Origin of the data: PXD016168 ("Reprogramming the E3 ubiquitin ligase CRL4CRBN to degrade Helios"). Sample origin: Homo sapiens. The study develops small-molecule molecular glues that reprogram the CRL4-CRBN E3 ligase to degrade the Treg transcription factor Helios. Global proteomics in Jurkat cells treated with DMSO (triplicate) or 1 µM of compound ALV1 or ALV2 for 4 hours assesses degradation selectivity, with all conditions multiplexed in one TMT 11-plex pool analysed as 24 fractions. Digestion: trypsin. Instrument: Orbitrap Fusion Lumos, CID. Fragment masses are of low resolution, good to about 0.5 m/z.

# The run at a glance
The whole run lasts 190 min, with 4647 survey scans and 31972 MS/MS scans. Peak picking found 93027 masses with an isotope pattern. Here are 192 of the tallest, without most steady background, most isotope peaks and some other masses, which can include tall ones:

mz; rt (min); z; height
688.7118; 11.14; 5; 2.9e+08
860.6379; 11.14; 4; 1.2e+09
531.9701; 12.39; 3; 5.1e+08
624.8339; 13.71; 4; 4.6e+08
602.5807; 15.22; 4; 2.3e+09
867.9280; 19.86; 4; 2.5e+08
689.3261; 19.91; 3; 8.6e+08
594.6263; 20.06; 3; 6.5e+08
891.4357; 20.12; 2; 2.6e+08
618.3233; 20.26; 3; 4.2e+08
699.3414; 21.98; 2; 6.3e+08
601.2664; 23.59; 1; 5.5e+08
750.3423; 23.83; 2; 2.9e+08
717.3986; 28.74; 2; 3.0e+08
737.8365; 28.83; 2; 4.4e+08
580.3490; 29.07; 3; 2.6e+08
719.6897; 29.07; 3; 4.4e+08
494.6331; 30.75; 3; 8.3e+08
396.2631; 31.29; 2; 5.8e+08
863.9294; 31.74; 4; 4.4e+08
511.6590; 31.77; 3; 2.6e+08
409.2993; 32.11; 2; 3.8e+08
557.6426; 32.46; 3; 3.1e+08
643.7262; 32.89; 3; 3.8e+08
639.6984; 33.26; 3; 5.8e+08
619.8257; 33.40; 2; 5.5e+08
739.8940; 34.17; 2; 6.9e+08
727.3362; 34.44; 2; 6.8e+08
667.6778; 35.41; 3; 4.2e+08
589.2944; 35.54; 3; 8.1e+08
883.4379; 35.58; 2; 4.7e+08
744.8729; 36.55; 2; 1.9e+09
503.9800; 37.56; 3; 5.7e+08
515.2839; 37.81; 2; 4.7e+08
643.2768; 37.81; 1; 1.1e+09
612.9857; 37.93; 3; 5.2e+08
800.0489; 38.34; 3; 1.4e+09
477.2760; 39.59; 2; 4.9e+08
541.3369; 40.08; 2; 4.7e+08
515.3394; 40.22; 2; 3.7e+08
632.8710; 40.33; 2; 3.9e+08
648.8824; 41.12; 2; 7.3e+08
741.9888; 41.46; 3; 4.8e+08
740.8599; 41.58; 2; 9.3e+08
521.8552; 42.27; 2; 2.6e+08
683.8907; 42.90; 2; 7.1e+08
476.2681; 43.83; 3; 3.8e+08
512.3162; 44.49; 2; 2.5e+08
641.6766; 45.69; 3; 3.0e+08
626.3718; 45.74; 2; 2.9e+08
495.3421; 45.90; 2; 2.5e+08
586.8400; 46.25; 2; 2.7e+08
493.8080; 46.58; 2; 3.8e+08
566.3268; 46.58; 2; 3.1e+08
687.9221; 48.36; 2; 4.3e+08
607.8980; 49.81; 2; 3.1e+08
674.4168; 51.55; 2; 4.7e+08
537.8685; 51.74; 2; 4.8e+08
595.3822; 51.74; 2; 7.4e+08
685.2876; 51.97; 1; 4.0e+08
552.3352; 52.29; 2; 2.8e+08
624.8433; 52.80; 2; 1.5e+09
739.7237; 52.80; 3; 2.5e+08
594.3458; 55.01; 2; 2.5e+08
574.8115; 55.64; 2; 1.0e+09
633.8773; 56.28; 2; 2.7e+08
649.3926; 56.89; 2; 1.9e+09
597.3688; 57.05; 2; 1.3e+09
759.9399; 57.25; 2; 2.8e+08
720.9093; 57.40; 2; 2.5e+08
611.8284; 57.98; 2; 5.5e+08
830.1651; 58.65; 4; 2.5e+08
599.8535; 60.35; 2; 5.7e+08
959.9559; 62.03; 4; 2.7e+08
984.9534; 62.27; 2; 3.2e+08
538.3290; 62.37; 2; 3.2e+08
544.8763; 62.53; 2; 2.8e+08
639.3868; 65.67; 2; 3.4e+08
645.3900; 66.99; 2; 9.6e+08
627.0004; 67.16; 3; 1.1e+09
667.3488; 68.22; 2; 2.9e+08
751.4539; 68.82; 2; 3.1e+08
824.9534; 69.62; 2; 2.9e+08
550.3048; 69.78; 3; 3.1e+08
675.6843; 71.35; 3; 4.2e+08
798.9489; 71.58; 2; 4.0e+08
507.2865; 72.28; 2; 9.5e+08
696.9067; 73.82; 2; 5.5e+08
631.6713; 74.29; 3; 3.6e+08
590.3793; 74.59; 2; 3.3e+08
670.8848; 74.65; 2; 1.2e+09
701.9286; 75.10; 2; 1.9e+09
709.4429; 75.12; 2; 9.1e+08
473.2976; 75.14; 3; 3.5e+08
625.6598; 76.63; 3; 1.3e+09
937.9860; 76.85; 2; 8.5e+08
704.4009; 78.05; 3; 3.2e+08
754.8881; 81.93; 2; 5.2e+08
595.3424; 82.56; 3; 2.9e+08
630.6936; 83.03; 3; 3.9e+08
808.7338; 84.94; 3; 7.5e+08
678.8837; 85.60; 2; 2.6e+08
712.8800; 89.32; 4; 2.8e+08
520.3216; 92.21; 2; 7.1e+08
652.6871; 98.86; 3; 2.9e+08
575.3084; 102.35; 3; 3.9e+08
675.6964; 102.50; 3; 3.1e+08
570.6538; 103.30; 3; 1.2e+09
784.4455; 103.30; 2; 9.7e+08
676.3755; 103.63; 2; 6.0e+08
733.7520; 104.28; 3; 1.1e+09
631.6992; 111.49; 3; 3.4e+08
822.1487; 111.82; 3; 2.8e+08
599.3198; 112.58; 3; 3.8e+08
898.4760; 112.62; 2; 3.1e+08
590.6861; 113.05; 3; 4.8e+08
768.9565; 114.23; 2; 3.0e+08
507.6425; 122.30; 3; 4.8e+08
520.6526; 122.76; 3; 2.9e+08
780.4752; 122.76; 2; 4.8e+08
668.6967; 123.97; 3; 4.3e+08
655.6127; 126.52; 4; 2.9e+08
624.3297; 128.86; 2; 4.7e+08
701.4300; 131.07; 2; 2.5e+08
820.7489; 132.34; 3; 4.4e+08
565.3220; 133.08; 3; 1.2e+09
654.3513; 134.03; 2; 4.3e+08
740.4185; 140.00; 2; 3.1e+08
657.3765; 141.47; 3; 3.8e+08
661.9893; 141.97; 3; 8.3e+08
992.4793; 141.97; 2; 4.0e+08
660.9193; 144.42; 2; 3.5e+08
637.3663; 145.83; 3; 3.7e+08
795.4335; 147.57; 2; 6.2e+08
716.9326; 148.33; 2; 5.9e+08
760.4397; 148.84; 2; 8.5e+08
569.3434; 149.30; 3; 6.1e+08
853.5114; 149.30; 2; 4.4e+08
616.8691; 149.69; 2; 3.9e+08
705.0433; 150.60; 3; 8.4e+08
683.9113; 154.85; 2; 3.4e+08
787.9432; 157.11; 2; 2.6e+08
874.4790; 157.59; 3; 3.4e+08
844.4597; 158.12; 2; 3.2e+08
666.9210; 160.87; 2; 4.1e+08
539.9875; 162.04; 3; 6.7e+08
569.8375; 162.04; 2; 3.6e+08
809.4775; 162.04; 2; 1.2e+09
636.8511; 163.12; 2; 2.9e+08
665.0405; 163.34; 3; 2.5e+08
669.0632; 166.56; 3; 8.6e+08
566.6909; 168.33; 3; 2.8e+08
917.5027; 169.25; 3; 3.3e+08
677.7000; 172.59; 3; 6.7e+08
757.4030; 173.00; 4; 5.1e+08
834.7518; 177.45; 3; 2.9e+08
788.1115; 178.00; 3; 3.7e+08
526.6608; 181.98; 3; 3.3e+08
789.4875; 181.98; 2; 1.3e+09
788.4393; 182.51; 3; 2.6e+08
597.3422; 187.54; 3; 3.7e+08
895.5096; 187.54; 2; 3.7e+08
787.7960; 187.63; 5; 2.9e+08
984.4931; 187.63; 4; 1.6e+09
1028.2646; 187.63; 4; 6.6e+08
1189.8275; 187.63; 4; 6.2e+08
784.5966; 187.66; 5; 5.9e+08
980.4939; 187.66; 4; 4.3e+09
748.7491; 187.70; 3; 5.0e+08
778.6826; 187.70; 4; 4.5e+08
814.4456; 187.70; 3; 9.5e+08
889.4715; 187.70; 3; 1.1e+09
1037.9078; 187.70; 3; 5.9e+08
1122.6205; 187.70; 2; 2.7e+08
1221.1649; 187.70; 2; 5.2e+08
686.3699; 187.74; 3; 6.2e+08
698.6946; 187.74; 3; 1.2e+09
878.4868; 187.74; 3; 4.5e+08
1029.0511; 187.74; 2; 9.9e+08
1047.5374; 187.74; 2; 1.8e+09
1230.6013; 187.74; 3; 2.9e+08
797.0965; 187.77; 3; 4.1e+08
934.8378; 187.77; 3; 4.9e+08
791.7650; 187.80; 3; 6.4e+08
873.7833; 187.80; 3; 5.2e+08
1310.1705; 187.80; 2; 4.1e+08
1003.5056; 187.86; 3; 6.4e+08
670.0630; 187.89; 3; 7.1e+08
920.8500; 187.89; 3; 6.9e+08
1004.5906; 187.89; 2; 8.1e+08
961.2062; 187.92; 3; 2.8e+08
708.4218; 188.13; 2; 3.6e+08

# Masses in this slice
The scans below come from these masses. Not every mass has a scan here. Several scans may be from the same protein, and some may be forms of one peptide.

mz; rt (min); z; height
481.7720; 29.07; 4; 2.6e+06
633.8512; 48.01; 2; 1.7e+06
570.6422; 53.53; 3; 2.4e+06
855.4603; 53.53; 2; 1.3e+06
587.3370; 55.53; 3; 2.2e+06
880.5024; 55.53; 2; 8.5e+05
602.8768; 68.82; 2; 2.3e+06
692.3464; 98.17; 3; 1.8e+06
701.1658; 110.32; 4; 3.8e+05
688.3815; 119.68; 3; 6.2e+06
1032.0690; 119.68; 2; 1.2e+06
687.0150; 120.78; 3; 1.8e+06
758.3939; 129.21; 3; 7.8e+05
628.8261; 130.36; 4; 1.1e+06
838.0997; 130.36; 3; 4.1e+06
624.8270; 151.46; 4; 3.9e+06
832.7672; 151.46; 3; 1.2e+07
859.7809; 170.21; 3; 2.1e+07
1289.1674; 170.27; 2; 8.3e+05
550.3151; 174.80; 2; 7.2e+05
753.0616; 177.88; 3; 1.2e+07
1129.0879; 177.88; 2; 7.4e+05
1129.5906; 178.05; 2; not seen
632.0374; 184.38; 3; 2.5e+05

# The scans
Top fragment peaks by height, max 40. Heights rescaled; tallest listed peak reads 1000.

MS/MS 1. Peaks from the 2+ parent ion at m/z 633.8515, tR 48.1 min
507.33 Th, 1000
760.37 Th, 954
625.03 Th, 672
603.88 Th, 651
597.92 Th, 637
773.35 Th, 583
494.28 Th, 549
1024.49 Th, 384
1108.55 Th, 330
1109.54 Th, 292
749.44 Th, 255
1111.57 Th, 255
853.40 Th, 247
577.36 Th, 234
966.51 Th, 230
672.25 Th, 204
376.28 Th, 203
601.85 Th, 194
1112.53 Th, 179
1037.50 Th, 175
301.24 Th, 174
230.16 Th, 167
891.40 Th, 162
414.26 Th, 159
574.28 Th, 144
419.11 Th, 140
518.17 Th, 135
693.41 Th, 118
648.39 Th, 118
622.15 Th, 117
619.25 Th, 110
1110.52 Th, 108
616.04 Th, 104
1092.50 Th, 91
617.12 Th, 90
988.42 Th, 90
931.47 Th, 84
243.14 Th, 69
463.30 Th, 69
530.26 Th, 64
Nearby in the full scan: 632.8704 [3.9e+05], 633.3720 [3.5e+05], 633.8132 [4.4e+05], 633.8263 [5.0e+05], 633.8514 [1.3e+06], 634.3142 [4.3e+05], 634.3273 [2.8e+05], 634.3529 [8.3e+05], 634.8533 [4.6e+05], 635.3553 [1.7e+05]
Peptide call: [+229.1629]-ALC[+57.0215]ADMK[+229.1629]
Reliability: 99%
Could also be: none
Peaks accounted for:
507.33 Th, 1000 = y(2)
760.37 Th, 954 = b(5)
625.03 Th, 672 = precursor-H2O²⁺
603.88 Th, 651 = n/a
597.92 Th, 637 = n/a
773.35 Th, 583 = n/a
494.28 Th, 549 = n/a
1024.49 Th, 384 = n/a
1108.55 Th, 330 = n/a
1109.54 Th, 292 = n/a
749.44 Th, 255 = n/a
1111.57 Th, 255 = n/a
853.40 Th, 247 = y(5)
577.36 Th, 234 = n/a
966.51 Th, 230 = y(6)
672.25 Th, 204 = n/a
376.28 Th, 203 = y(1)
601.85 Th, 194 = n/a
1112.53 Th, 179 = n/a
1037.50 Th, 175 = n/a
301.24 Th, 174 = b(1)
230.16 Th, 167 = n/a
891.40 Th, 162 = b(6)
414.26 Th, 159 = b(2)
574.28 Th, 144 = b(3)
419.11 Th, 140 = n/a
518.17 Th, 135 = n/a
693.41 Th, 118 = y(4)
648.39 Th, 118 = n/a
622.15 Th, 117 = n/a
619.25 Th, 110 = n/a
1110.52 Th, 108 = n/a
616.04 Th, 104 = n/a
1092.50 Th, 91 = n/a
617.12 Th, 90 = n/a
988.42 Th, 90 = n/a
931.47 Th, 84 = n/a
243.14 Th, 69 = n/a
463.30 Th, 69 = n/a
530.26 Th, 64 = n/a

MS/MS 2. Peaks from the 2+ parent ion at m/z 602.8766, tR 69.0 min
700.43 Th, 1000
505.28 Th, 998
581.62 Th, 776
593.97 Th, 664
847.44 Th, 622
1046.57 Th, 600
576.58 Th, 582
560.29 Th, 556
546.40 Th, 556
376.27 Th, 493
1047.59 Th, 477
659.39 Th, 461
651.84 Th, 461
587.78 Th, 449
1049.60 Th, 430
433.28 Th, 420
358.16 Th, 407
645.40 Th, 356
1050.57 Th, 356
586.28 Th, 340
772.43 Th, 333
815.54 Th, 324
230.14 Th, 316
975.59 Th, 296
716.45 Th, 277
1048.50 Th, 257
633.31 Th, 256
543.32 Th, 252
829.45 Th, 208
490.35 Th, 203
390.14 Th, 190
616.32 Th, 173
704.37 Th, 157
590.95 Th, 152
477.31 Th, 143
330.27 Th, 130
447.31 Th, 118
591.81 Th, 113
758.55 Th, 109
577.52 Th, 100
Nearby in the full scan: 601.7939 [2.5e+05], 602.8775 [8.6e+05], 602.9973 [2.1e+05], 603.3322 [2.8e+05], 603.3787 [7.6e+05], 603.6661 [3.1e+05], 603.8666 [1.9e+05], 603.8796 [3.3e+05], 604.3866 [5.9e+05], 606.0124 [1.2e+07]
Peptide call: [+229.1629]-C[+57.0215]GLVIGK[+229.1629]
Reliability: 99%
Could also be: none
Peaks accounted for:
700.43 Th, 1000 = n/a
505.28 Th, 998 = n/a
581.62 Th, 776 = n/a
593.97 Th, 664 = precursor-H2O²⁺
847.44 Th, 622 = n/a
1046.57 Th, 600 = n/a
576.58 Th, 582 = n/a
560.29 Th, 556 = b(3)
546.40 Th, 556 = y(3)
376.27 Th, 493 = y(1)
1047.59 Th, 477 = n/a
659.39 Th, 461 = b(4)
651.84 Th, 461 = n/a
587.78 Th, 449 = n/a
1049.60 Th, 430 = n/a
433.28 Th, 420 = y(2)
358.16 Th, 407 = y(1)-H2O
645.40 Th, 356 = y(4)
1050.57 Th, 356 = n/a
586.28 Th, 340 = n/a
772.43 Th, 333 = b(5)
815.54 Th, 324 = y(6)
230.14 Th, 316 = n/a
975.59 Th, 296 = n/a
716.45 Th, 277 = n/a
1048.50 Th, 257 = n/a
633.31 Th, 256 = n/a
543.32 Th, 252 = n/a
829.45 Th, 208 = b(6)
490.35 Th, 203 = n/a
390.14 Th, 190 = b(1)
616.32 Th, 173 = n/a
704.37 Th, 157 = n/a
590.95 Th, 152 = n/a
477.31 Th, 143 = n/a
330.27 Th, 130 = n/a
447.31 Th, 118 = b(2)
591.81 Th, 113 = n/a
758.55 Th, 109 = y(5)
577.52 Th, 100 = n/a

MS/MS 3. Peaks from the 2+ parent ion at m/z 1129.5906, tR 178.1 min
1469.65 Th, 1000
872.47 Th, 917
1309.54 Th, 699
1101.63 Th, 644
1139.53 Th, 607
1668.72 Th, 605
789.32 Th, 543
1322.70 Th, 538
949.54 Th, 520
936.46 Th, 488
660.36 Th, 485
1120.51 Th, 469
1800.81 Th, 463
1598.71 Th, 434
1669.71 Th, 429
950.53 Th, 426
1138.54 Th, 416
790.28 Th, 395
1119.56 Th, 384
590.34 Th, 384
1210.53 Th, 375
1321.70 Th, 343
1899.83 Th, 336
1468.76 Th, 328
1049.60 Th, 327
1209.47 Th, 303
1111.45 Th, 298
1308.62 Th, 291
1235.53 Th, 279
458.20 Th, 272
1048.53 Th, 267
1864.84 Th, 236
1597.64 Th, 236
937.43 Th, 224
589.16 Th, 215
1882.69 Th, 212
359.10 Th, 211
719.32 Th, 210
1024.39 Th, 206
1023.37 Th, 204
Peptide call: [+229.1629]-EVMAEFSDAVTEETLK[+229.1629] with an M+1 precursor
Reliability: 99%
Could also be: none
Peaks accounted for:
1469.65 Th, 1000 = n/a
872.47 Th, 917 = n/a
1309.54 Th, 699 = n/a
1101.63 Th, 644 = n/a
1139.53 Th, 607 = n/a
1668.72 Th, 605 = y(13)
789.32 Th, 543 = b(5)
1322.70 Th, 538 = n/a
949.54 Th, 520 = y(6)
936.46 Th, 488 = b(6)
660.36 Th, 485 = b(4)
1120.51 Th, 469 = n/a
1800.81 Th, 463 = n/a
1598.71 Th, 434 = n/a
1669.71 Th, 429 = y(13) iso1
950.53 Th, 426 = n/a
1138.54 Th, 416 = b(8)
790.28 Th, 395 = n/a
1119.56 Th, 384 = y(8)
590.34 Th, 384 = y(3)
1210.53 Th, 375 = n/a
1321.70 Th, 343 = y(10)
1899.83 Th, 336 = n/a
1468.76 Th, 328 = y(11)
1049.60 Th, 327 = n/a
1209.47 Th, 303 = b(9)
1111.45 Th, 298 = n/a
1308.62 Th, 291 = b(10)
1235.53 Th, 279 = n/a
458.20 Th, 272 = b(2)
1048.53 Th, 267 = y(7)
1864.84 Th, 236 = b(15)-NH3
1597.64 Th, 236 = y(12)
937.43 Th, 224 = b(6) iso1
589.16 Th, 215 = b(3)
1882.69 Th, 212 = n/a
359.10 Th, 211 = b(1)
719.32 Th, 210 = y(4)
1024.39 Th, 206 = n/a
1023.37 Th, 204 = b(7)

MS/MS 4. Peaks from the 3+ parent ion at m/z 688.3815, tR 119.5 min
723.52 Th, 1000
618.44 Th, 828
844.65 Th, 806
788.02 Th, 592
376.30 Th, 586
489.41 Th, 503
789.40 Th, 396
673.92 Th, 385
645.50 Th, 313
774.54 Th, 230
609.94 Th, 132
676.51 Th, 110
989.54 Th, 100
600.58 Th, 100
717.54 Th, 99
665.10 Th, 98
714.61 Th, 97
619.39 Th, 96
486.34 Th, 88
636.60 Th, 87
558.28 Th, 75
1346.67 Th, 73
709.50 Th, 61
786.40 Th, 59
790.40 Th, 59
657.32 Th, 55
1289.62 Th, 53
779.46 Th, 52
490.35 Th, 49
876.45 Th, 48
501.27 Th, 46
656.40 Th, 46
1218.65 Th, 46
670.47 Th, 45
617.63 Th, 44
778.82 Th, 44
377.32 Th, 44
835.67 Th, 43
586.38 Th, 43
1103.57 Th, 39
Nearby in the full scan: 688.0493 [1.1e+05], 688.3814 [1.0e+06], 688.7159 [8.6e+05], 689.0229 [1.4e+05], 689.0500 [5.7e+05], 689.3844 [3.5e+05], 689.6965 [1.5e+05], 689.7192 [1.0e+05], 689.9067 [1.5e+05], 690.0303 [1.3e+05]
Peptide call: [+229.1629]-TSEEISLNDAGVELK[+229.1629]
Reliability: 99%
Could also be: none
Peaks accounted for:
723.52 Th, 1000 = b(12)²⁺
618.44 Th, 828 = y(3)
844.65 Th, 806 = b(14)²⁺
788.02 Th, 592 = b(13)²⁺
376.30 Th, 586 = y(1)
489.41 Th, 503 = y(2)
789.40 Th, 396 = b(5)
673.92 Th, 385 = b(11)²⁺
645.50 Th, 313 = b(10)²⁺
774.54 Th, 230 = y(5)
609.94 Th, 132 = b(9)²⁺
676.51 Th, 110 = b(4)
989.54 Th, 100 = b(7)
600.58 Th, 100 = n/a
717.54 Th, 99 = y(4)
665.10 Th, 98 = b(11)-H2O²⁺
714.61 Th, 97 = b(12)-H2O²⁺
619.39 Th, 96 = y(3) iso1
486.34 Th, 88 = b(7)-H2O²⁺
636.60 Th, 87 = b(10)-H2O²⁺
558.28 Th, 75 = n/a
1346.67 Th, 73 = b(11)
709.50 Th, 61 = n/a
786.40 Th, 59 = n/a
790.40 Th, 59 = b(5) iso1
657.32 Th, 55 = n/a
1289.62 Th, 53 = b(10)
779.46 Th, 52 = n/a
490.35 Th, 49 = y(2) iso1
876.45 Th, 48 = b(6)
501.27 Th, 46 = n/a
656.40 Th, 46 = n/a
1218.65 Th, 46 = b(9)
670.47 Th, 45 = n/a
617.63 Th, 44 = n/a
778.82 Th, 44 = n/a
377.32 Th, 44 = y(1) iso1
835.67 Th, 43 = b(14)-H2O²⁺
586.38 Th, 43 = n/a
1103.57 Th, 39 = b(8)

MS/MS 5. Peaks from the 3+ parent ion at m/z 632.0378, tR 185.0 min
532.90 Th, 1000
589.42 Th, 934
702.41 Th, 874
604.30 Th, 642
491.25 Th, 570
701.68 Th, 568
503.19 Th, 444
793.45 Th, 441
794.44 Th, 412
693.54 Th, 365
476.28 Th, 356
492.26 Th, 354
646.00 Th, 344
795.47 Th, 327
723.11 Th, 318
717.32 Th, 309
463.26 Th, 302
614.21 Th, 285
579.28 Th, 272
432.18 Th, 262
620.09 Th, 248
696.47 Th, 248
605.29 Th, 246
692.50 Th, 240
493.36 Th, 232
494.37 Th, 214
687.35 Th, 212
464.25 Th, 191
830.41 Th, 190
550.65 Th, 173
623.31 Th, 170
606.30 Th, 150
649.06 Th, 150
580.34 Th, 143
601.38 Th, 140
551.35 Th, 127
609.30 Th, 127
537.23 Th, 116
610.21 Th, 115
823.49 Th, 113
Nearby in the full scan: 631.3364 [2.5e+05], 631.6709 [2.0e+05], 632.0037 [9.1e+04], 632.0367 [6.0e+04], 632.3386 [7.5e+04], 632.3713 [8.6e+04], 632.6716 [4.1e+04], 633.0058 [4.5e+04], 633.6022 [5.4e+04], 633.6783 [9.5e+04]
Peptide call: [+229.1629]-AAHIISELILTAQER
Reliability: 99%
Could also be: none
Peaks accounted for:
532.90 Th, 1000 = b(8)²⁺
589.42 Th, 934 = b(9)²⁺
702.41 Th, 874 = n/a
604.30 Th, 642 = y(5)
491.25 Th, 570 = n/a
701.68 Th, 568 = n/a
503.19 Th, 444 = y(4)
793.45 Th, 441 = n/a
794.44 Th, 412 = n/a
693.54 Th, 365 = y(12)²⁺
476.28 Th, 356 = b(7)²⁺
492.26 Th, 354 = n/a
646.00 Th, 344 = b(10)²⁺
795.47 Th, 327 = n/a
723.11 Th, 318 = n/a
717.32 Th, 309 = y(6)
463.26 Th, 302 = n/a
614.21 Th, 285 = n/a
579.28 Th, 272 = n/a
432.18 Th, 262 = y(3)
620.09 Th, 248 = n/a
696.47 Th, 248 = b(11)²⁺
605.29 Th, 246 = y(5) iso1
692.50 Th, 240 = n/a
493.36 Th, 232 = n/a
494.37 Th, 214 = n/a
687.35 Th, 212 = n/a
464.25 Th, 191 = n/a
830.41 Th, 190 = y(7)
550.65 Th, 173 = n/a
623.31 Th, 170 = n/a
606.30 Th, 150 = n/a
649.06 Th, 150 = n/a
580.34 Th, 143 = n/a
601.38 Th, 140 = n/a
551.35 Th, 127 = n/a
609.30 Th, 127 = n/a
537.23 Th, 116 = y(9)²⁺
610.21 Th, 115 = n/a
823.49 Th, 113 = n/a

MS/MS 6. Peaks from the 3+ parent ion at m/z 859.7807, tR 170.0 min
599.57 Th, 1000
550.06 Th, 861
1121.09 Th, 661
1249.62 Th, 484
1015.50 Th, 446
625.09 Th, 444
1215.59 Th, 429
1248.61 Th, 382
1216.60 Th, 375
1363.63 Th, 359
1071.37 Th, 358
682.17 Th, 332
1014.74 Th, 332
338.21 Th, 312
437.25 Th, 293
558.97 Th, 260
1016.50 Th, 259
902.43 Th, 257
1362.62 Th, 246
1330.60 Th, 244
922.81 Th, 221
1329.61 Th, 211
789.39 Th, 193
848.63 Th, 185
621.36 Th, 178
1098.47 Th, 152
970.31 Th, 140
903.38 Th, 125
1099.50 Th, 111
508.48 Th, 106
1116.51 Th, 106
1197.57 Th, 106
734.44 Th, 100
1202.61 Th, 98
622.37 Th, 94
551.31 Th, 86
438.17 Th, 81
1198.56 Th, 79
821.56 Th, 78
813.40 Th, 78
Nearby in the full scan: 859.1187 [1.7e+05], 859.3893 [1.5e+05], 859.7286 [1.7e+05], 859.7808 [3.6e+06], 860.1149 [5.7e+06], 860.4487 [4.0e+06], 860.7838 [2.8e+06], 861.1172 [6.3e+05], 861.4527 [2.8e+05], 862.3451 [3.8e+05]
Peptide call: [+229.1629]-GEDEELLTVNPESNSLALVYR
Reliability: 99%
Could also be: none
Peaks accounted for:
599.57 Th, 1000 = n/a
550.06 Th, 861 = n/a
1121.09 Th, 661 = n/a
1249.62 Th, 484 = n/a
1015.50 Th, 446 = b(7)
625.09 Th, 444 = y(11)²⁺
1215.59 Th, 429 = b(9)
1248.61 Th, 382 = y(11)
1216.60 Th, 375 = b(9) iso1
1363.63 Th, 359 = n/a
1071.37 Th, 358 = b(18)²⁺
682.17 Th, 332 = y(12)²⁺
1014.74 Th, 332 = b(17)²⁺
338.21 Th, 312 = y(2)
437.25 Th, 293 = y(3)
558.97 Th, 260 = b(8)²⁺
1016.50 Th, 259 = b(7) iso1
902.43 Th, 257 = b(6)
1362.62 Th, 246 = y(12)
1330.60 Th, 244 = n/a
922.81 Th, 221 = b(15)²⁺
1329.61 Th, 211 = b(10)
789.39 Th, 193 = b(5)
848.63 Th, 185 = n/a
621.36 Th, 178 = y(5)
1098.47 Th, 152 = b(8)-H2O
970.31 Th, 140 = n/a
903.38 Th, 125 = b(6) iso1
1099.50 Th, 111 = b(8)-H2O iso1
508.48 Th, 106 = b(7)²⁺
1116.51 Th, 106 = b(8)
1197.57 Th, 106 = b(9)-H2O
734.44 Th, 100 = y(6)
1202.61 Th, 98 = b(20)²⁺
622.37 Th, 94 = y(5) iso1
551.31 Th, 86 = n/a
438.17 Th, 81 = y(3) iso1
1198.56 Th, 79 = b(9)-H2O iso1
821.56 Th, 78 = y(7)
813.40 Th, 78 = n/a

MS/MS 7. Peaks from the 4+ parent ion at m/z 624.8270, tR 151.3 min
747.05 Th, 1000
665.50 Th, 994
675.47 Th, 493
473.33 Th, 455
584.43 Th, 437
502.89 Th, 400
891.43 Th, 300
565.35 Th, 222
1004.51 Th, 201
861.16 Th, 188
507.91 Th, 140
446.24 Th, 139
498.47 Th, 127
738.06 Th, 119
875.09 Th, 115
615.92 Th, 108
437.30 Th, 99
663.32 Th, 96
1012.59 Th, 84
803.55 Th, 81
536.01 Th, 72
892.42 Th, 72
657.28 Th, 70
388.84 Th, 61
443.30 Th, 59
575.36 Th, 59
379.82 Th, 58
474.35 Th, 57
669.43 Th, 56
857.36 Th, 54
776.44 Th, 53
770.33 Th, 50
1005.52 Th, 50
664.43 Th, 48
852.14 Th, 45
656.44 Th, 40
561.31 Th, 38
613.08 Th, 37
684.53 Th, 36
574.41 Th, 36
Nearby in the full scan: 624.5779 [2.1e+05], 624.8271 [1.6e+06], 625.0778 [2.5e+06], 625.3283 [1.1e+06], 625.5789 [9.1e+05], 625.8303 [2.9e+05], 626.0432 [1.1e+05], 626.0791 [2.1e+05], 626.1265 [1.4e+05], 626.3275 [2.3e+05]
Peptide call: [+229.1629]-SMGGTLDLYSIDEHFQPK[+229.1629]
Reliability: 99%
Could also be: none
Peaks accounted for:
747.05 Th, 1000 = y(10)²⁺
665.50 Th, 994 = y(9)²⁺
675.47 Th, 493 = b(11)-H2O²⁺
473.33 Th, 455 = y(2)
584.43 Th, 437 = b(9)²⁺
502.89 Th, 400 = b(8)²⁺
891.43 Th, 300 = b(7)
565.35 Th, 222 = y(7)²⁺
1004.51 Th, 201 = b(8)
861.16 Th, 188 = y(12)²⁺
507.91 Th, 140 = y(6)²⁺
446.24 Th, 139 = b(7)²⁺
498.47 Th, 127 = y(10)³⁺
738.06 Th, 119 = y(10)-H2O²⁺
875.09 Th, 115 = b(14)²⁺
615.92 Th, 108 = n/a
437.30 Th, 99 = n/a
663.32 Th, 96 = b(5)
1012.59 Th, 84 = b(16)²⁺
803.55 Th, 81 = y(11)²⁺
536.01 Th, 72 = n/a
892.42 Th, 72 = b(7) iso1
657.28 Th, 70 = n/a
388.84 Th, 61 = n/a
443.30 Th, 59 = y(5)²⁺
575.36 Th, 59 = b(9)-H2O²⁺
379.82 Th, 58 = n/a
474.35 Th, 57 = y(2) iso1
669.43 Th, 56 = n/a
857.36 Th, 54 = n/a
776.44 Th, 53 = b(6)
770.33 Th, 50 = n/a
1005.52 Th, 50 = b(8) iso1
664.43 Th, 48 = b(5) iso1
852.14 Th, 45 = n/a
656.44 Th, 40 = y(9)-H2O²⁺
561.31 Th, 38 = n/a
613.08 Th, 37 = n/a
684.53 Th, 36 = b(11)²⁺
574.41 Th, 36 = n/a

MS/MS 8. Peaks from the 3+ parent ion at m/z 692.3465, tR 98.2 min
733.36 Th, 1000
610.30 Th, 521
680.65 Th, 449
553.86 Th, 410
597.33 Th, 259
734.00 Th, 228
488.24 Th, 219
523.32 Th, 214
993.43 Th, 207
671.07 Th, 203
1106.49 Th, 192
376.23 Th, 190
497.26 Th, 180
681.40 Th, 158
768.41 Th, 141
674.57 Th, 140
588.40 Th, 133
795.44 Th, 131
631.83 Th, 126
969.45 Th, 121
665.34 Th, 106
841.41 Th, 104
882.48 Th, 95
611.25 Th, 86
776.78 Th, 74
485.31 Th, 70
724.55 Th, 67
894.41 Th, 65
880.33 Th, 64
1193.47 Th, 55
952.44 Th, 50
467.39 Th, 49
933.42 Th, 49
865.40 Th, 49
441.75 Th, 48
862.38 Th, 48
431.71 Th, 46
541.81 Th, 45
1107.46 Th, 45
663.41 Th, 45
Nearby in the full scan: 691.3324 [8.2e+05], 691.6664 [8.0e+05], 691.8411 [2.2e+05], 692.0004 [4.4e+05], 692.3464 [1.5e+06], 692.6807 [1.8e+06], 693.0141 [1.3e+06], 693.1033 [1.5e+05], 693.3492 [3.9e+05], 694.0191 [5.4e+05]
Peptide call: [+229.1629]-EC[+57.0215]METLLSSNASM[+15.9949]K[+229.1629]
Reliability: 99%
Could also be: none
Peaks accounted for:
733.36 Th, 1000 = b(11)²⁺
610.30 Th, 521 = y(3)
680.65 Th, 449 = n/a
553.86 Th, 410 = b(7)²⁺
597.33 Th, 259 = b(8)²⁺
734.00 Th, 228 = n/a
488.24 Th, 219 = n/a
523.32 Th, 214 = y(2)
993.43 Th, 207 = b(6)
671.07 Th, 203 = n/a
1106.49 Th, 192 = b(7)
376.23 Th, 190 = y(1)
497.26 Th, 180 = b(6)²⁺
681.40 Th, 158 = y(4)
768.41 Th, 141 = n/a
674.57 Th, 140 = n/a
588.40 Th, 133 = b(8)-H2O²⁺
795.44 Th, 131 = y(5)
631.83 Th, 126 = b(9)-H2O²⁺
969.45 Th, 121 = y(7)
665.34 Th, 106 = n/a
841.41 Th, 104 = b(13)-H2O²⁺
882.48 Th, 95 = y(6)
611.25 Th, 86 = y(3) iso1
776.78 Th, 74 = b(12)²⁺
485.31 Th, 70 = y(7)²⁺
724.55 Th, 67 = b(11)-H2O²⁺
894.41 Th, 65 = n/a
880.33 Th, 64 = b(5)
1193.47 Th, 55 = b(8)
952.44 Th, 50 = y(7)-NH3
467.39 Th, 49 = n/a
933.42 Th, 49 = n/a
865.40 Th, 49 = y(6)-NH3
441.75 Th, 48 = y(6)²⁺
862.38 Th, 48 = b(5)-H2O
431.71 Th, 46 = n/a
541.81 Th, 45 = y(8)²⁺
1107.46 Th, 45 = b(7) iso1
663.41 Th, 45 = y(4)-H2O

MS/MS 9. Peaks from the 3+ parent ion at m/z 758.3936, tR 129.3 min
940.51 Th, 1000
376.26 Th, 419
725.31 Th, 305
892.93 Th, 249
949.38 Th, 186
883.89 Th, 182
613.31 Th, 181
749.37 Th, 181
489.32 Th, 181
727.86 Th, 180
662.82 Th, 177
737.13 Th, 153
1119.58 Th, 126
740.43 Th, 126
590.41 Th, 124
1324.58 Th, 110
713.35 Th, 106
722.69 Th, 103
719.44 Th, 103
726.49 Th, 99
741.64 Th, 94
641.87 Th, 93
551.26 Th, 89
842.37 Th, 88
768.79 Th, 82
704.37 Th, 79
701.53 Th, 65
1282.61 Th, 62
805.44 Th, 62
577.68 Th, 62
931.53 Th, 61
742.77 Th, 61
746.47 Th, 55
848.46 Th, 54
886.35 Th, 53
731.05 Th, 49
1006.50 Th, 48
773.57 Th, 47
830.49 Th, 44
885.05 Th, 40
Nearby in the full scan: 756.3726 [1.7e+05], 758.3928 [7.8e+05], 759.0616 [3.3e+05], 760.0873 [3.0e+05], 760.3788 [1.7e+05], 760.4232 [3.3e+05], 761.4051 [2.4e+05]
Peptide call: [+229.1629]-EVM[+15.9949]AEFSDAVTEETLK[+229.1629]
Reliability: 99%
Could also be: none
Peaks accounted for:
940.51 Th, 1000 = b(15)-H2O²⁺
376.26 Th, 419 = y(1)
725.31 Th, 305 = n/a
892.93 Th, 249 = b(14)²⁺
949.38 Th, 186 = n/a
883.89 Th, 182 = b(14)-H2O²⁺
613.31 Th, 181 = b(9)²⁺
749.37 Th, 181 = n/a
489.32 Th, 181 = y(2)
727.86 Th, 180 = n/a
662.82 Th, 177 = b(10)²⁺
737.13 Th, 153 = n/a
1119.58 Th, 126 = y(8)
740.43 Th, 126 = n/a
590.41 Th, 124 = y(3)
1324.58 Th, 110 = b(10)
713.35 Th, 106 = b(11)²⁺
722.69 Th, 103 = n/a
719.44 Th, 103 = y(4)
726.49 Th, 99 = n/a
741.64 Th, 94 = n/a
641.87 Th, 93 = n/a
551.26 Th, 89 = y(8)-H2O²⁺
842.37 Th, 88 = b(13)²⁺
768.79 Th, 82 = b(12)-H2O²⁺
704.37 Th, 79 = b(11)-H2O²⁺
701.53 Th, 65 = y(4)-H2O
1282.61 Th, 62 = n/a
805.44 Th, 62 = b(5)
577.68 Th, 62 = b(8)²⁺
931.53 Th, 61 = y(6)-H2O
742.77 Th, 61 = n/a
746.47 Th, 55 = n/a
848.46 Th, 54 = y(5)
886.35 Th, 53 = n/a
731.05 Th, 49 = n/a
1006.50 Th, 48 = n/a
773.57 Th, 47 = n/a
830.49 Th, 44 = y(5)-H2O
885.05 Th, 40 = n/a

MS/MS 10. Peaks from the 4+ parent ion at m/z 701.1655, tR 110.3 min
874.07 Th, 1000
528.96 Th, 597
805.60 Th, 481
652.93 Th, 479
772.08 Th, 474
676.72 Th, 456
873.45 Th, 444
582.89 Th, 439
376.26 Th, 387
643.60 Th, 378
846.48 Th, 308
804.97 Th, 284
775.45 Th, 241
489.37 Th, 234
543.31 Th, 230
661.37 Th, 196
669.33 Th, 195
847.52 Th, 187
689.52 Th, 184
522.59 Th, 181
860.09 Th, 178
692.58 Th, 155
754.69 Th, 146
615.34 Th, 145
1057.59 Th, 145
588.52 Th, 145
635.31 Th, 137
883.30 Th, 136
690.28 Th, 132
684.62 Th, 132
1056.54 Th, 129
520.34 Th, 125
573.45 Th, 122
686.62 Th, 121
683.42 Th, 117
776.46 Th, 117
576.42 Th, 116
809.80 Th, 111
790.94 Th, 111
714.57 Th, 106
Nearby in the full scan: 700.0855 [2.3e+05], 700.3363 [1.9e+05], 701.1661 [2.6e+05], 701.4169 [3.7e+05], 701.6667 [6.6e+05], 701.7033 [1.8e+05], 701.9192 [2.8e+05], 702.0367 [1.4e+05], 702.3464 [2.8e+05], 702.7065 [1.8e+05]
Peptide call: [+229.1629]-IETIK[+229.1629]PEEPLHPIANGDIK[+229.1629]
Reliability: 99%
Could also be: none
Peaks accounted for:
874.07 Th, 1000 = n/a
528.96 Th, 597 = y(8)²⁺
805.60 Th, 481 = n/a
652.93 Th, 479 = b(13)³⁺
772.08 Th, 474 = b(17)³⁺
676.72 Th, 456 = b(14)³⁺
873.45 Th, 444 = b(11)²⁺
582.89 Th, 439 = b(11)³⁺
376.26 Th, 387 = y(1)
643.60 Th, 378 = n/a
846.48 Th, 308 = y(6)
804.97 Th, 284 = b(10)²⁺
775.45 Th, 241 = y(5)
489.37 Th, 234 = y(2)
543.31 Th, 230 = n/a
661.37 Th, 196 = y(4)
669.33 Th, 195 = n/a
847.52 Th, 187 = y(6) iso1
689.52 Th, 184 = n/a
522.59 Th, 181 = b(5)²⁺
860.09 Th, 178 = n/a
692.58 Th, 155 = n/a
754.69 Th, 146 = n/a
615.34 Th, 145 = b(12)³⁺
1057.59 Th, 145 = n/a
588.52 Th, 145 = y(9)-H2O²⁺
635.31 Th, 137 = b(7)²⁺
883.30 Th, 136 = n/a
690.28 Th, 132 = n/a
684.62 Th, 132 = n/a
1056.54 Th, 129 = y(8)
520.34 Th, 125 = n/a
573.45 Th, 122 = b(3)
686.62 Th, 121 = n/a
683.42 Th, 117 = n/a
776.46 Th, 117 = y(5) iso1
576.42 Th, 116 = n/a
809.80 Th, 111 = b(18)³⁺
790.94 Th, 111 = n/a
714.57 Th, 106 = b(15)³⁺

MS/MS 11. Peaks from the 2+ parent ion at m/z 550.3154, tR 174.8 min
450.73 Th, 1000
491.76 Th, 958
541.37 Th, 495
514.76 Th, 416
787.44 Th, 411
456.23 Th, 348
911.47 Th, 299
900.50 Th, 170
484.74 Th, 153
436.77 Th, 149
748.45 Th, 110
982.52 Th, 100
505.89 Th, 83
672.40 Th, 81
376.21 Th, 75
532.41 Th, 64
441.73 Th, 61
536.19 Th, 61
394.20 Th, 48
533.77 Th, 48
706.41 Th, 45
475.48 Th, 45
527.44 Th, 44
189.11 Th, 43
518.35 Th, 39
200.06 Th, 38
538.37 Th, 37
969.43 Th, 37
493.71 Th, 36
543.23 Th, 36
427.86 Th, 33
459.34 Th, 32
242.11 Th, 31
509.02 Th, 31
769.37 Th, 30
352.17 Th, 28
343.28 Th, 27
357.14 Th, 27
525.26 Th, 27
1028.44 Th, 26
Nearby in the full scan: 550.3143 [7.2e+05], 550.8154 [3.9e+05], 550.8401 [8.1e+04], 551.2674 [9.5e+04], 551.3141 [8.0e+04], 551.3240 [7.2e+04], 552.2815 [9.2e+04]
Peptide call: [+229.1629]-IYELYAV
Reliability: 98%
Could also be: none
Peaks accounted for:
450.73 Th, 1000 = n/a
491.76 Th, 958 = n/a
541.37 Th, 495 = precursor-H2O²⁺
514.76 Th, 416 = n/a
787.44 Th, 411 = n/a
456.23 Th, 348 = n/a
911.47 Th, 299 = b(5)
900.50 Th, 170 = n/a
484.74 Th, 153 = n/a
436.77 Th, 149 = n/a
748.45 Th, 110 = b(4)
982.52 Th, 100 = b(6)
505.89 Th, 83 = n/a
672.40 Th, 81 = n/a
376.21 Th, 75 = n/a
532.41 Th, 64 = n/a
441.73 Th, 61 = n/a
536.19 Th, 61 = n/a
394.20 Th, 48 = n/a
533.77 Th, 48 = n/a
706.41 Th, 45 = n/a
475.48 Th, 45 = n/a
527.44 Th, 44 = n/a
189.11 Th, 43 = y(2)
518.35 Th, 39 = n/a
200.06 Th, 38 = n/a
538.37 Th, 37 = n/a
969.43 Th, 37 = n/a
493.71 Th, 36 = n/a
543.23 Th, 36 = n/a
427.86 Th, 33 = n/a
459.34 Th, 32 = n/a
242.11 Th, 31 = n/a
509.02 Th, 31 = n/a
769.37 Th, 30 = n/a
352.17 Th, 28 = y(3)
343.28 Th, 27 = b(1)
357.14 Th, 27 = n/a
525.26 Th, 27 = n/a
1028.44 Th, 26 = n/a

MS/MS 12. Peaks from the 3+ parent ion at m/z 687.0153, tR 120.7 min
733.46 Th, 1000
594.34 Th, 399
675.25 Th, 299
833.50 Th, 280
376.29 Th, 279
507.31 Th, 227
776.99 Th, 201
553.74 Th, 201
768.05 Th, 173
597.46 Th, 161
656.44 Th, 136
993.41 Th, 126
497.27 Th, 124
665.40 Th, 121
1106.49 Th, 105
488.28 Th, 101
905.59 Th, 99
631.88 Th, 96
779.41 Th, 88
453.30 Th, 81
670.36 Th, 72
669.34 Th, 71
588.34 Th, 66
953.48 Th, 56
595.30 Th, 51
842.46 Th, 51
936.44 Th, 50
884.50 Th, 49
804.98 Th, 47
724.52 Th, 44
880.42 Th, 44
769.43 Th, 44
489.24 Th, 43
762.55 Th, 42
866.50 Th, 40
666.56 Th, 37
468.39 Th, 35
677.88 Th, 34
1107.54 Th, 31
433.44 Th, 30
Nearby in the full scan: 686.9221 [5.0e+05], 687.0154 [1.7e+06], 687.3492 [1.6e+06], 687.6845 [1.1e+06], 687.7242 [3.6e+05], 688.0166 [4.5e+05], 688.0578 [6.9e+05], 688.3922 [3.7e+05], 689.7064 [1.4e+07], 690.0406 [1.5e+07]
Against scan 8, this peptide measures about 15.99 Da lighter. Recurring here: that scan's b(6), b(6)²⁺, b(7), b(7)²⁺, b(8)²⁺, b(11)²⁺, b(12)²⁺ and y(1). Shifted by that mass: scan 8's y(2) to 507.31, y(3) to 594.34, y(4) to 665.40, y(5) to 779.41, y(6) to 866.50.
Peptide call: [+229.1629]-EC[+57.0215]METLLSSNASMK[+229.1629]
Reliability: 99%
Could also be: none
Peaks accounted for:
733.46 Th, 1000 = b(11)²⁺
594.34 Th, 399 = y(3)
675.25 Th, 299 = n/a
833.50 Th, 280 = b(13)-H2O²⁺
376.29 Th, 279 = y(1)
507.31 Th, 227 = y(2)
776.99 Th, 201 = b(12)²⁺
553.74 Th, 201 = b(7)²⁺
768.05 Th, 173 = b(12)-H2O²⁺
597.46 Th, 161 = b(8)²⁺
656.44 Th, 136 = n/a
993.41 Th, 126 = b(6)
497.27 Th, 124 = b(6)²⁺
665.40 Th, 121 = y(4)
1106.49 Th, 105 = b(7)
488.28 Th, 101 = n/a
905.59 Th, 99 = n/a
631.88 Th, 96 = b(9)-H2O²⁺ or y(10)-H2O²⁺
779.41 Th, 88 = y(5)
453.30 Th, 81 = n/a
670.36 Th, 72 = n/a
669.34 Th, 71 = n/a
588.34 Th, 66 = b(8)-H2O²⁺
953.48 Th, 56 = y(7)
595.30 Th, 51 = y(3) iso1
842.46 Th, 51 = n/a
936.44 Th, 50 = y(7)-NH3
884.50 Th, 49 = n/a
804.98 Th, 47 = n/a
724.52 Th, 44 = b(11)-H2O²⁺
880.42 Th, 44 = b(5)
769.43 Th, 44 = n/a
489.24 Th, 43 = n/a
762.55 Th, 42 = n/a
866.50 Th, 40 = y(6)
666.56 Th, 37 = y(4) iso1
468.39 Th, 35 = y(7)-H2O²⁺
677.88 Th, 34 = n/a
1107.54 Th, 31 = b(7) iso1
433.44 Th, 30 = n/a

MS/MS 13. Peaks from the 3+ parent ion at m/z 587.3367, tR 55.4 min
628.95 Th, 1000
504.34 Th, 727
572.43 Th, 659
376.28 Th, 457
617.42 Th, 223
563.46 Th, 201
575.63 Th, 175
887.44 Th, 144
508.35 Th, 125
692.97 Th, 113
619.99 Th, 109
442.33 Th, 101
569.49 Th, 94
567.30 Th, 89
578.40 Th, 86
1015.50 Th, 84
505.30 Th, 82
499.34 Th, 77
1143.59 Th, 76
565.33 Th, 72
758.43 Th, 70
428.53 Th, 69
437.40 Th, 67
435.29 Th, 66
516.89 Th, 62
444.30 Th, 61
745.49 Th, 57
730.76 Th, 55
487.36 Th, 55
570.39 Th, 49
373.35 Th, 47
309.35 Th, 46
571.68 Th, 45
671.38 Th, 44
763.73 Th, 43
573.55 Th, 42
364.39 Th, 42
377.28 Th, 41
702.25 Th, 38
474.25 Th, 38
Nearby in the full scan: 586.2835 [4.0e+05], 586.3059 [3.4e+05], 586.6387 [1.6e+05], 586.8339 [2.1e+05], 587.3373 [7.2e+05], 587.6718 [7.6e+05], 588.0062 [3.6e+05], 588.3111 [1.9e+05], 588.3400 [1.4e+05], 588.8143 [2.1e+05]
Peptide call: [+229.1629]-IVGN[+0.9840]GSEQQLQK[+229.1629]
Reliability: 95%
Could also be: none
Peaks accounted for:
628.95 Th, 1000 = b(10)²⁺
504.34 Th, 727 = y(2)
572.43 Th, 659 = b(9)²⁺
376.28 Th, 457 = y(1)
617.42 Th, 223 = y(3)
563.46 Th, 201 = b(9)-H2O²⁺
575.63 Th, 175 = n/a
887.44 Th, 144 = b(7)
508.35 Th, 125 = b(8)²⁺
692.97 Th, 113 = b(11)²⁺
619.99 Th, 109 = b(10)-H2O²⁺
442.33 Th, 101 = b(2)
569.49 Th, 94 = n/a
567.30 Th, 89 = n/a
578.40 Th, 86 = n/a
1015.50 Th, 84 = b(8)
505.30 Th, 82 = y(2) iso1
499.34 Th, 77 = b(3)
1143.59 Th, 76 = b(9)
565.33 Th, 72 = n/a
758.43 Th, 70 = b(6)
428.53 Th, 69 = n/a
437.40 Th, 67 = y(5)²⁺
435.29 Th, 66 = b(7)-H2O²⁺
516.89 Th, 62 = n/a
444.30 Th, 61 = b(7)²⁺
745.49 Th, 57 = y(4)
730.76 Th, 55 = n/a
487.36 Th, 55 = y(2)-NH3
570.39 Th, 49 = n/a
373.35 Th, 47 = y(4)²⁺
309.35 Th, 46 = y(3)²⁺
571.68 Th, 45 = n/a
671.38 Th, 44 = b(5)
763.73 Th, 43 = n/a
573.55 Th, 42 = n/a
364.39 Th, 42 = n/a
377.28 Th, 41 = y(1) iso1
702.25 Th, 38 = n/a
474.25 Th, 38 = n/a

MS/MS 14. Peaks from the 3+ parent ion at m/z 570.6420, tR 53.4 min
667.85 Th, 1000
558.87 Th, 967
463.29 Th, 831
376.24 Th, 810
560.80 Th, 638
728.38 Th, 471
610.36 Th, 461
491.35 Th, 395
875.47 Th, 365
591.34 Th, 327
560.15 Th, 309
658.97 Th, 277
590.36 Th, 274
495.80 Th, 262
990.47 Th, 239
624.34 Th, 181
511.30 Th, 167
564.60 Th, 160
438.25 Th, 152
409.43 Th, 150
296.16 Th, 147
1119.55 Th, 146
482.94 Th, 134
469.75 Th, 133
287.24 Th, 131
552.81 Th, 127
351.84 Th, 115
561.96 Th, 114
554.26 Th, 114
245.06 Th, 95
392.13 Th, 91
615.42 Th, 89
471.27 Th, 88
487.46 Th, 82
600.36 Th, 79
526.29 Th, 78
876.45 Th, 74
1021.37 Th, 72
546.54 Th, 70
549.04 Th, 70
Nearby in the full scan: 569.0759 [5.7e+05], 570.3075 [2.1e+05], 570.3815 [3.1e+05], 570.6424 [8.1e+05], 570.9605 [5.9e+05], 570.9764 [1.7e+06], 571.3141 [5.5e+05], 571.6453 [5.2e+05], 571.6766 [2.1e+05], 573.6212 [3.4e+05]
Peptide call: [+229.1629]-LQEQFDEQSK[+229.1629]
Reliability: 99%
Could also be: none
Peaks accounted for:
667.85 Th, 1000 = b(9)²⁺
558.87 Th, 967 = n/a
463.29 Th, 831 = y(2)
376.24 Th, 810 = y(1)
560.80 Th, 638 = n/a
728.38 Th, 471 = b(4)
610.36 Th, 461 = n/a
491.35 Th, 395 = n/a
875.47 Th, 365 = b(5)
591.34 Th, 327 = y(3)
560.15 Th, 309 = b(7)²⁺
658.97 Th, 277 = b(9)-H2O²⁺
590.36 Th, 274 = n/a
495.80 Th, 262 = b(6)²⁺
990.47 Th, 239 = b(6)
624.34 Th, 181 = b(8)²⁺
511.30 Th, 167 = n/a
564.60 Th, 160 = precursor-H2O³⁺
438.25 Th, 152 = b(5)²⁺
409.43 Th, 150 = y(5)-H2O²⁺
296.16 Th, 147 = y(3)²⁺
1119.55 Th, 146 = b(7)
482.94 Th, 134 = y(6)-H2O²⁺
469.75 Th, 133 = n/a
287.24 Th, 131 = n/a
552.81 Th, 127 = n/a
351.84 Th, 115 = n/a
561.96 Th, 114 = n/a
554.26 Th, 114 = n/a
245.06 Th, 95 = n/a
392.13 Th, 91 = n/a
615.42 Th, 89 = b(8)-H2O²⁺
471.27 Th, 88 = b(2)
487.46 Th, 82 = n/a
600.36 Th, 79 = b(3)
526.29 Th, 78 = n/a
876.45 Th, 74 = b(5) iso1
1021.37 Th, 72 = n/a
546.54 Th, 70 = n/a
549.04 Th, 70 = n/a

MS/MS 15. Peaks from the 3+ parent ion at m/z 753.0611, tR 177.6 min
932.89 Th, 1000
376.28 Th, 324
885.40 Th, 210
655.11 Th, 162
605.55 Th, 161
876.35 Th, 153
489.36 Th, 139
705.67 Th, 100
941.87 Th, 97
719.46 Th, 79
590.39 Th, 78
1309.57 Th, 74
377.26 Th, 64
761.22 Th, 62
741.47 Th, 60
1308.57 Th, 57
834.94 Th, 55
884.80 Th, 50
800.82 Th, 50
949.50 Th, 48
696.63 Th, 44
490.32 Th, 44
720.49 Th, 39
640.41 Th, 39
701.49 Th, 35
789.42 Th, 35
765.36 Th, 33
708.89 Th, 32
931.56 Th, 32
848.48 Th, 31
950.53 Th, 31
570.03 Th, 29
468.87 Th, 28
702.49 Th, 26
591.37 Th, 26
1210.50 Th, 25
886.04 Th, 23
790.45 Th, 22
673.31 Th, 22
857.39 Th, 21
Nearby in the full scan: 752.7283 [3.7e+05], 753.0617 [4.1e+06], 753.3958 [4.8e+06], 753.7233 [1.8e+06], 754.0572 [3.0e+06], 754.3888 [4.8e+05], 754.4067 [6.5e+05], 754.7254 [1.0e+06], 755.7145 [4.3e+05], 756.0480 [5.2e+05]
Compared with scan 9, this peptide measures about 16.00 Da lighter. Recurring here: scan 9's y(1), y(2), y(3), y(4) and y(5). Shifted by that mass, divided by the ion's charge: that scan's b(5) to 789.42, b(9)²⁺ to 605.55, b(10) to 1308.57, b(10)²⁺ to 655.11, b(11)²⁺ to 705.67.
Peptide call: [+229.1629]-EVMAEFSDAVTEETLK[+229.1629]
Reliability: 99%
Could also be: none
Peaks accounted for:
932.89 Th, 1000 = b(15)-H2O²⁺ or b(15)-NH3²⁺
376.28 Th, 324 = y(1)
885.40 Th, 210 = b(14)²⁺
655.11 Th, 162 = b(10)²⁺
605.55 Th, 161 = b(9)²⁺
876.35 Th, 153 = b(14)-H2O²⁺ or b(14)-NH3²⁺
489.36 Th, 139 = y(2)
705.67 Th, 100 = b(11)²⁺
941.87 Th, 97 = b(15)²⁺
719.46 Th, 79 = y(4)
590.39 Th, 78 = y(3)
1309.57 Th, 74 = n/a
377.26 Th, 64 = y(1) iso1
761.22 Th, 62 = n/a
741.47 Th, 60 = n/a
1308.57 Th, 57 = b(10)
834.94 Th, 55 = n/a
884.80 Th, 50 = n/a
800.82 Th, 50 = n/a
949.50 Th, 48 = y(6)
696.63 Th, 44 = n/a
490.32 Th, 44 = y(2) iso1
720.49 Th, 39 = y(4) iso1
640.41 Th, 39 = n/a
701.49 Th, 35 = y(4)-H2O
789.42 Th, 35 = b(5)
765.36 Th, 33 = n/a
708.89 Th, 32 = n/a
931.56 Th, 32 = y(6)-H2O
848.48 Th, 31 = y(5)
950.53 Th, 31 = y(6) iso1
570.03 Th, 29 = n/a
468.87 Th, 28 = n/a
702.49 Th, 26 = n/a
591.37 Th, 26 = y(3) iso1
1210.50 Th, 25 = n/a
886.04 Th, 23 = n/a
790.45 Th, 22 = n/a
673.31 Th, 22 = n/a
857.39 Th, 21 = n/a

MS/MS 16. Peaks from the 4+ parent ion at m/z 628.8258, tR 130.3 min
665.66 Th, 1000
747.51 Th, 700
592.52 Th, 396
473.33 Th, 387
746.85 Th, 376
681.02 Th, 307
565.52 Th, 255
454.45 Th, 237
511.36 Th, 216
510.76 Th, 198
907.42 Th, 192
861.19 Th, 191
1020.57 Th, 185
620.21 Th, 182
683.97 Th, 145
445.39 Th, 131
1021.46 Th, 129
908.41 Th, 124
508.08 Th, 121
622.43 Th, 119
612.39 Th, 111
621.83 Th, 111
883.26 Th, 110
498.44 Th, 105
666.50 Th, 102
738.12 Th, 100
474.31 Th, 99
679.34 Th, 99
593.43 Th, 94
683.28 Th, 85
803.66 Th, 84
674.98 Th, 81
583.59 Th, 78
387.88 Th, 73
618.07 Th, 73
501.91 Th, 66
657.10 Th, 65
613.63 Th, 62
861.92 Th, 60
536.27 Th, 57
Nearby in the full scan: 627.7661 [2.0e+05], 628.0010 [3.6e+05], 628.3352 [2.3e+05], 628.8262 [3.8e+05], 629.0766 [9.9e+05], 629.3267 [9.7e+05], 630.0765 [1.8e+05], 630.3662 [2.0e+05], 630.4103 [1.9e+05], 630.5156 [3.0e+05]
Against scan 7, the neutral mass is about 16.00 Da heavier. Shared peaks include that scan's y(2), y(6)²⁺, y(7)²⁺, y(9)²⁺, y(10)²⁺, y(10)³⁺, y(11)²⁺ and y(12)²⁺. Shifted by that mass, divided by the ion's charge: that scan's b(5) to 679.34, b(7) to 907.42, b(9)²⁺ to 592.52, b(14)²⁺ to 883.26.
Peptide call: [+229.1629]-SM[+15.9949]GGTLDLYSIDEHFQPK[+229.1629]
Reliability: 99%
Could also be: none
Peaks accounted for:
665.66 Th, 1000 = y(9)²⁺
747.51 Th, 700 = n/a
592.52 Th, 396 = b(9)²⁺
473.33 Th, 387 = y(2)
746.85 Th, 376 = y(10)²⁺
681.02 Th, 307 = n/a
565.52 Th, 255 = y(7)²⁺
454.45 Th, 237 = n/a
511.36 Th, 216 = n/a
510.76 Th, 198 = n/a
907.42 Th, 192 = b(7)
861.19 Th, 191 = y(12)²⁺
1020.57 Th, 185 = b(8) or b(16)²⁺
620.21 Th, 182 = n/a
683.97 Th, 145 = n/a
445.39 Th, 131 = n/a
1021.46 Th, 129 = n/a
908.41 Th, 124 = b(7) iso1
508.08 Th, 121 = y(6)²⁺
622.43 Th, 119 = n/a
612.39 Th, 111 = y(13)³⁺
621.83 Th, 111 = y(8)²⁺
883.26 Th, 110 = b(14)²⁺
498.44 Th, 105 = y(10)³⁺
666.50 Th, 102 = n/a
738.12 Th, 100 = y(10)-H2O²⁺
474.31 Th, 99 = y(2) iso1
679.34 Th, 99 = b(5)
593.43 Th, 94 = n/a
683.28 Th, 85 = n/a
803.66 Th, 84 = y(11)²⁺
674.98 Th, 81 = n/a
583.59 Th, 78 = n/a
387.88 Th, 73 = n/a
618.07 Th, 73 = n/a
501.91 Th, 66 = n/a
657.10 Th, 65 = n/a
613.63 Th, 62 = n/a
861.92 Th, 60 = n/a
536.27 Th, 57 = y(11)³⁺

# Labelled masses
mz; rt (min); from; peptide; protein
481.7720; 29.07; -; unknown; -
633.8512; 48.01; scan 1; [+229.1629]-ALC[+57.0215]ADMK[+229.1629]; AGAP2
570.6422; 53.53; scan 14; [+229.1629]-LQEQFDEQSK[+229.1629]; GOLGB1
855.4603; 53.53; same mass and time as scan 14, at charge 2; [+229.1629]-LQEQFDEQSK[+229.1629]; GOLGB1
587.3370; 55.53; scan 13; [+229.1629]-IVGN[+0.9840]GSEQQLQK[+229.1629]; RABGAP1
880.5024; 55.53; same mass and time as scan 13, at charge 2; [+229.1629]-IVGN[+0.9840]GSEQQLQK[+229.1629]; RABGAP1
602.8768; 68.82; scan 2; [+229.1629]-C[+57.0215]GLVIGK[+229.1629]; FUBP3
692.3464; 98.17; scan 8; [+229.1629]-EC[+57.0215]METLLSSNASM[+15.9949]K[+229.1629]; GOLGB1
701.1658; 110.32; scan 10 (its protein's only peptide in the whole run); [+229.1629]-IETIK[+229.1629]PEEPLHPIANGDIK[+229.1629]; SUCO (rests on one peptide)
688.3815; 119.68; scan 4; [+229.1629]-TSEEISLNDAGVELK[+229.1629]; GOLGB1
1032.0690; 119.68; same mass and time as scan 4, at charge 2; [+229.1629]-TSEEISLNDAGVELK[+229.1629]; GOLGB1
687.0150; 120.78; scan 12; [+229.1629]-EC[+57.0215]METLLSSNASMK[+229.1629]; GOLGB1
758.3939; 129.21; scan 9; [+229.1629]-EVM[+15.9949]AEFSDAVTEETLK[+229.1629]; OGFOD1
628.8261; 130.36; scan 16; [+229.1629]-SM[+15.9949]GGTLDLYSIDEHFQPK[+229.1629]; OGFOD1
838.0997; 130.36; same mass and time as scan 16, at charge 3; [+229.1629]-SM[+15.9949]GGTLDLYSIDEHFQPK[+229.1629]; OGFOD1
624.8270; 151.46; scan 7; [+229.1629]-SMGGTLDLYSIDEHFQPK[+229.1629]; OGFOD1
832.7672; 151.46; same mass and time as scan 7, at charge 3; [+229.1629]-SMGGTLDLYSIDEHFQPK[+229.1629]; OGFOD1
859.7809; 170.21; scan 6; [+229.1629]-GEDEELLTVNPESNSLALVYR; OGFOD1
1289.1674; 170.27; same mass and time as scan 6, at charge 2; [+229.1629]-GEDEELLTVNPESNSLALVYR; OGFOD1
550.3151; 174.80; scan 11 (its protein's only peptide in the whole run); [+229.1629]-IYELYAV; TMEM11 (rests on one peptide)
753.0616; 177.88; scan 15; [+229.1629]-EVMAEFSDAVTEETLK[+229.1629]; OGFOD1
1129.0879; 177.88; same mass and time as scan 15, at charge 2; [+229.1629]-EVMAEFSDAVTEETLK[+229.1629]; OGFOD1
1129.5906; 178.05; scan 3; [+229.1629]-EVMAEFSDAVTEETLK[+229.1629] with an M+1 precursor; OGFOD1
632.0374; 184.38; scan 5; [+229.1629]-AAHIISELILTAQER; FUBP3

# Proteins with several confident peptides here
- Scans 2 and 5: 2 peptides of Far upstream element-binding protein 3 (FUBP3, Q96I24). These scans cover residues 313-327 and 366-372 of its 572 residues.
- Scans 3, 6, 7, 9, 15 and 16: 3 peptides of Prolyl 3-hydroxylase OGFOD1 (OGFOD1, Q8N543). These scans cover residues 21-36, 177-194 and 485-505 of its 542 residues.
- Scans 4, 8, 12 and 14: 3 peptides of Golgin subfamily B member 1 (GOLGB1, Q14789). These scans cover residues 648-662, 1215-1224 and 1712-1725 of its 3259 residues.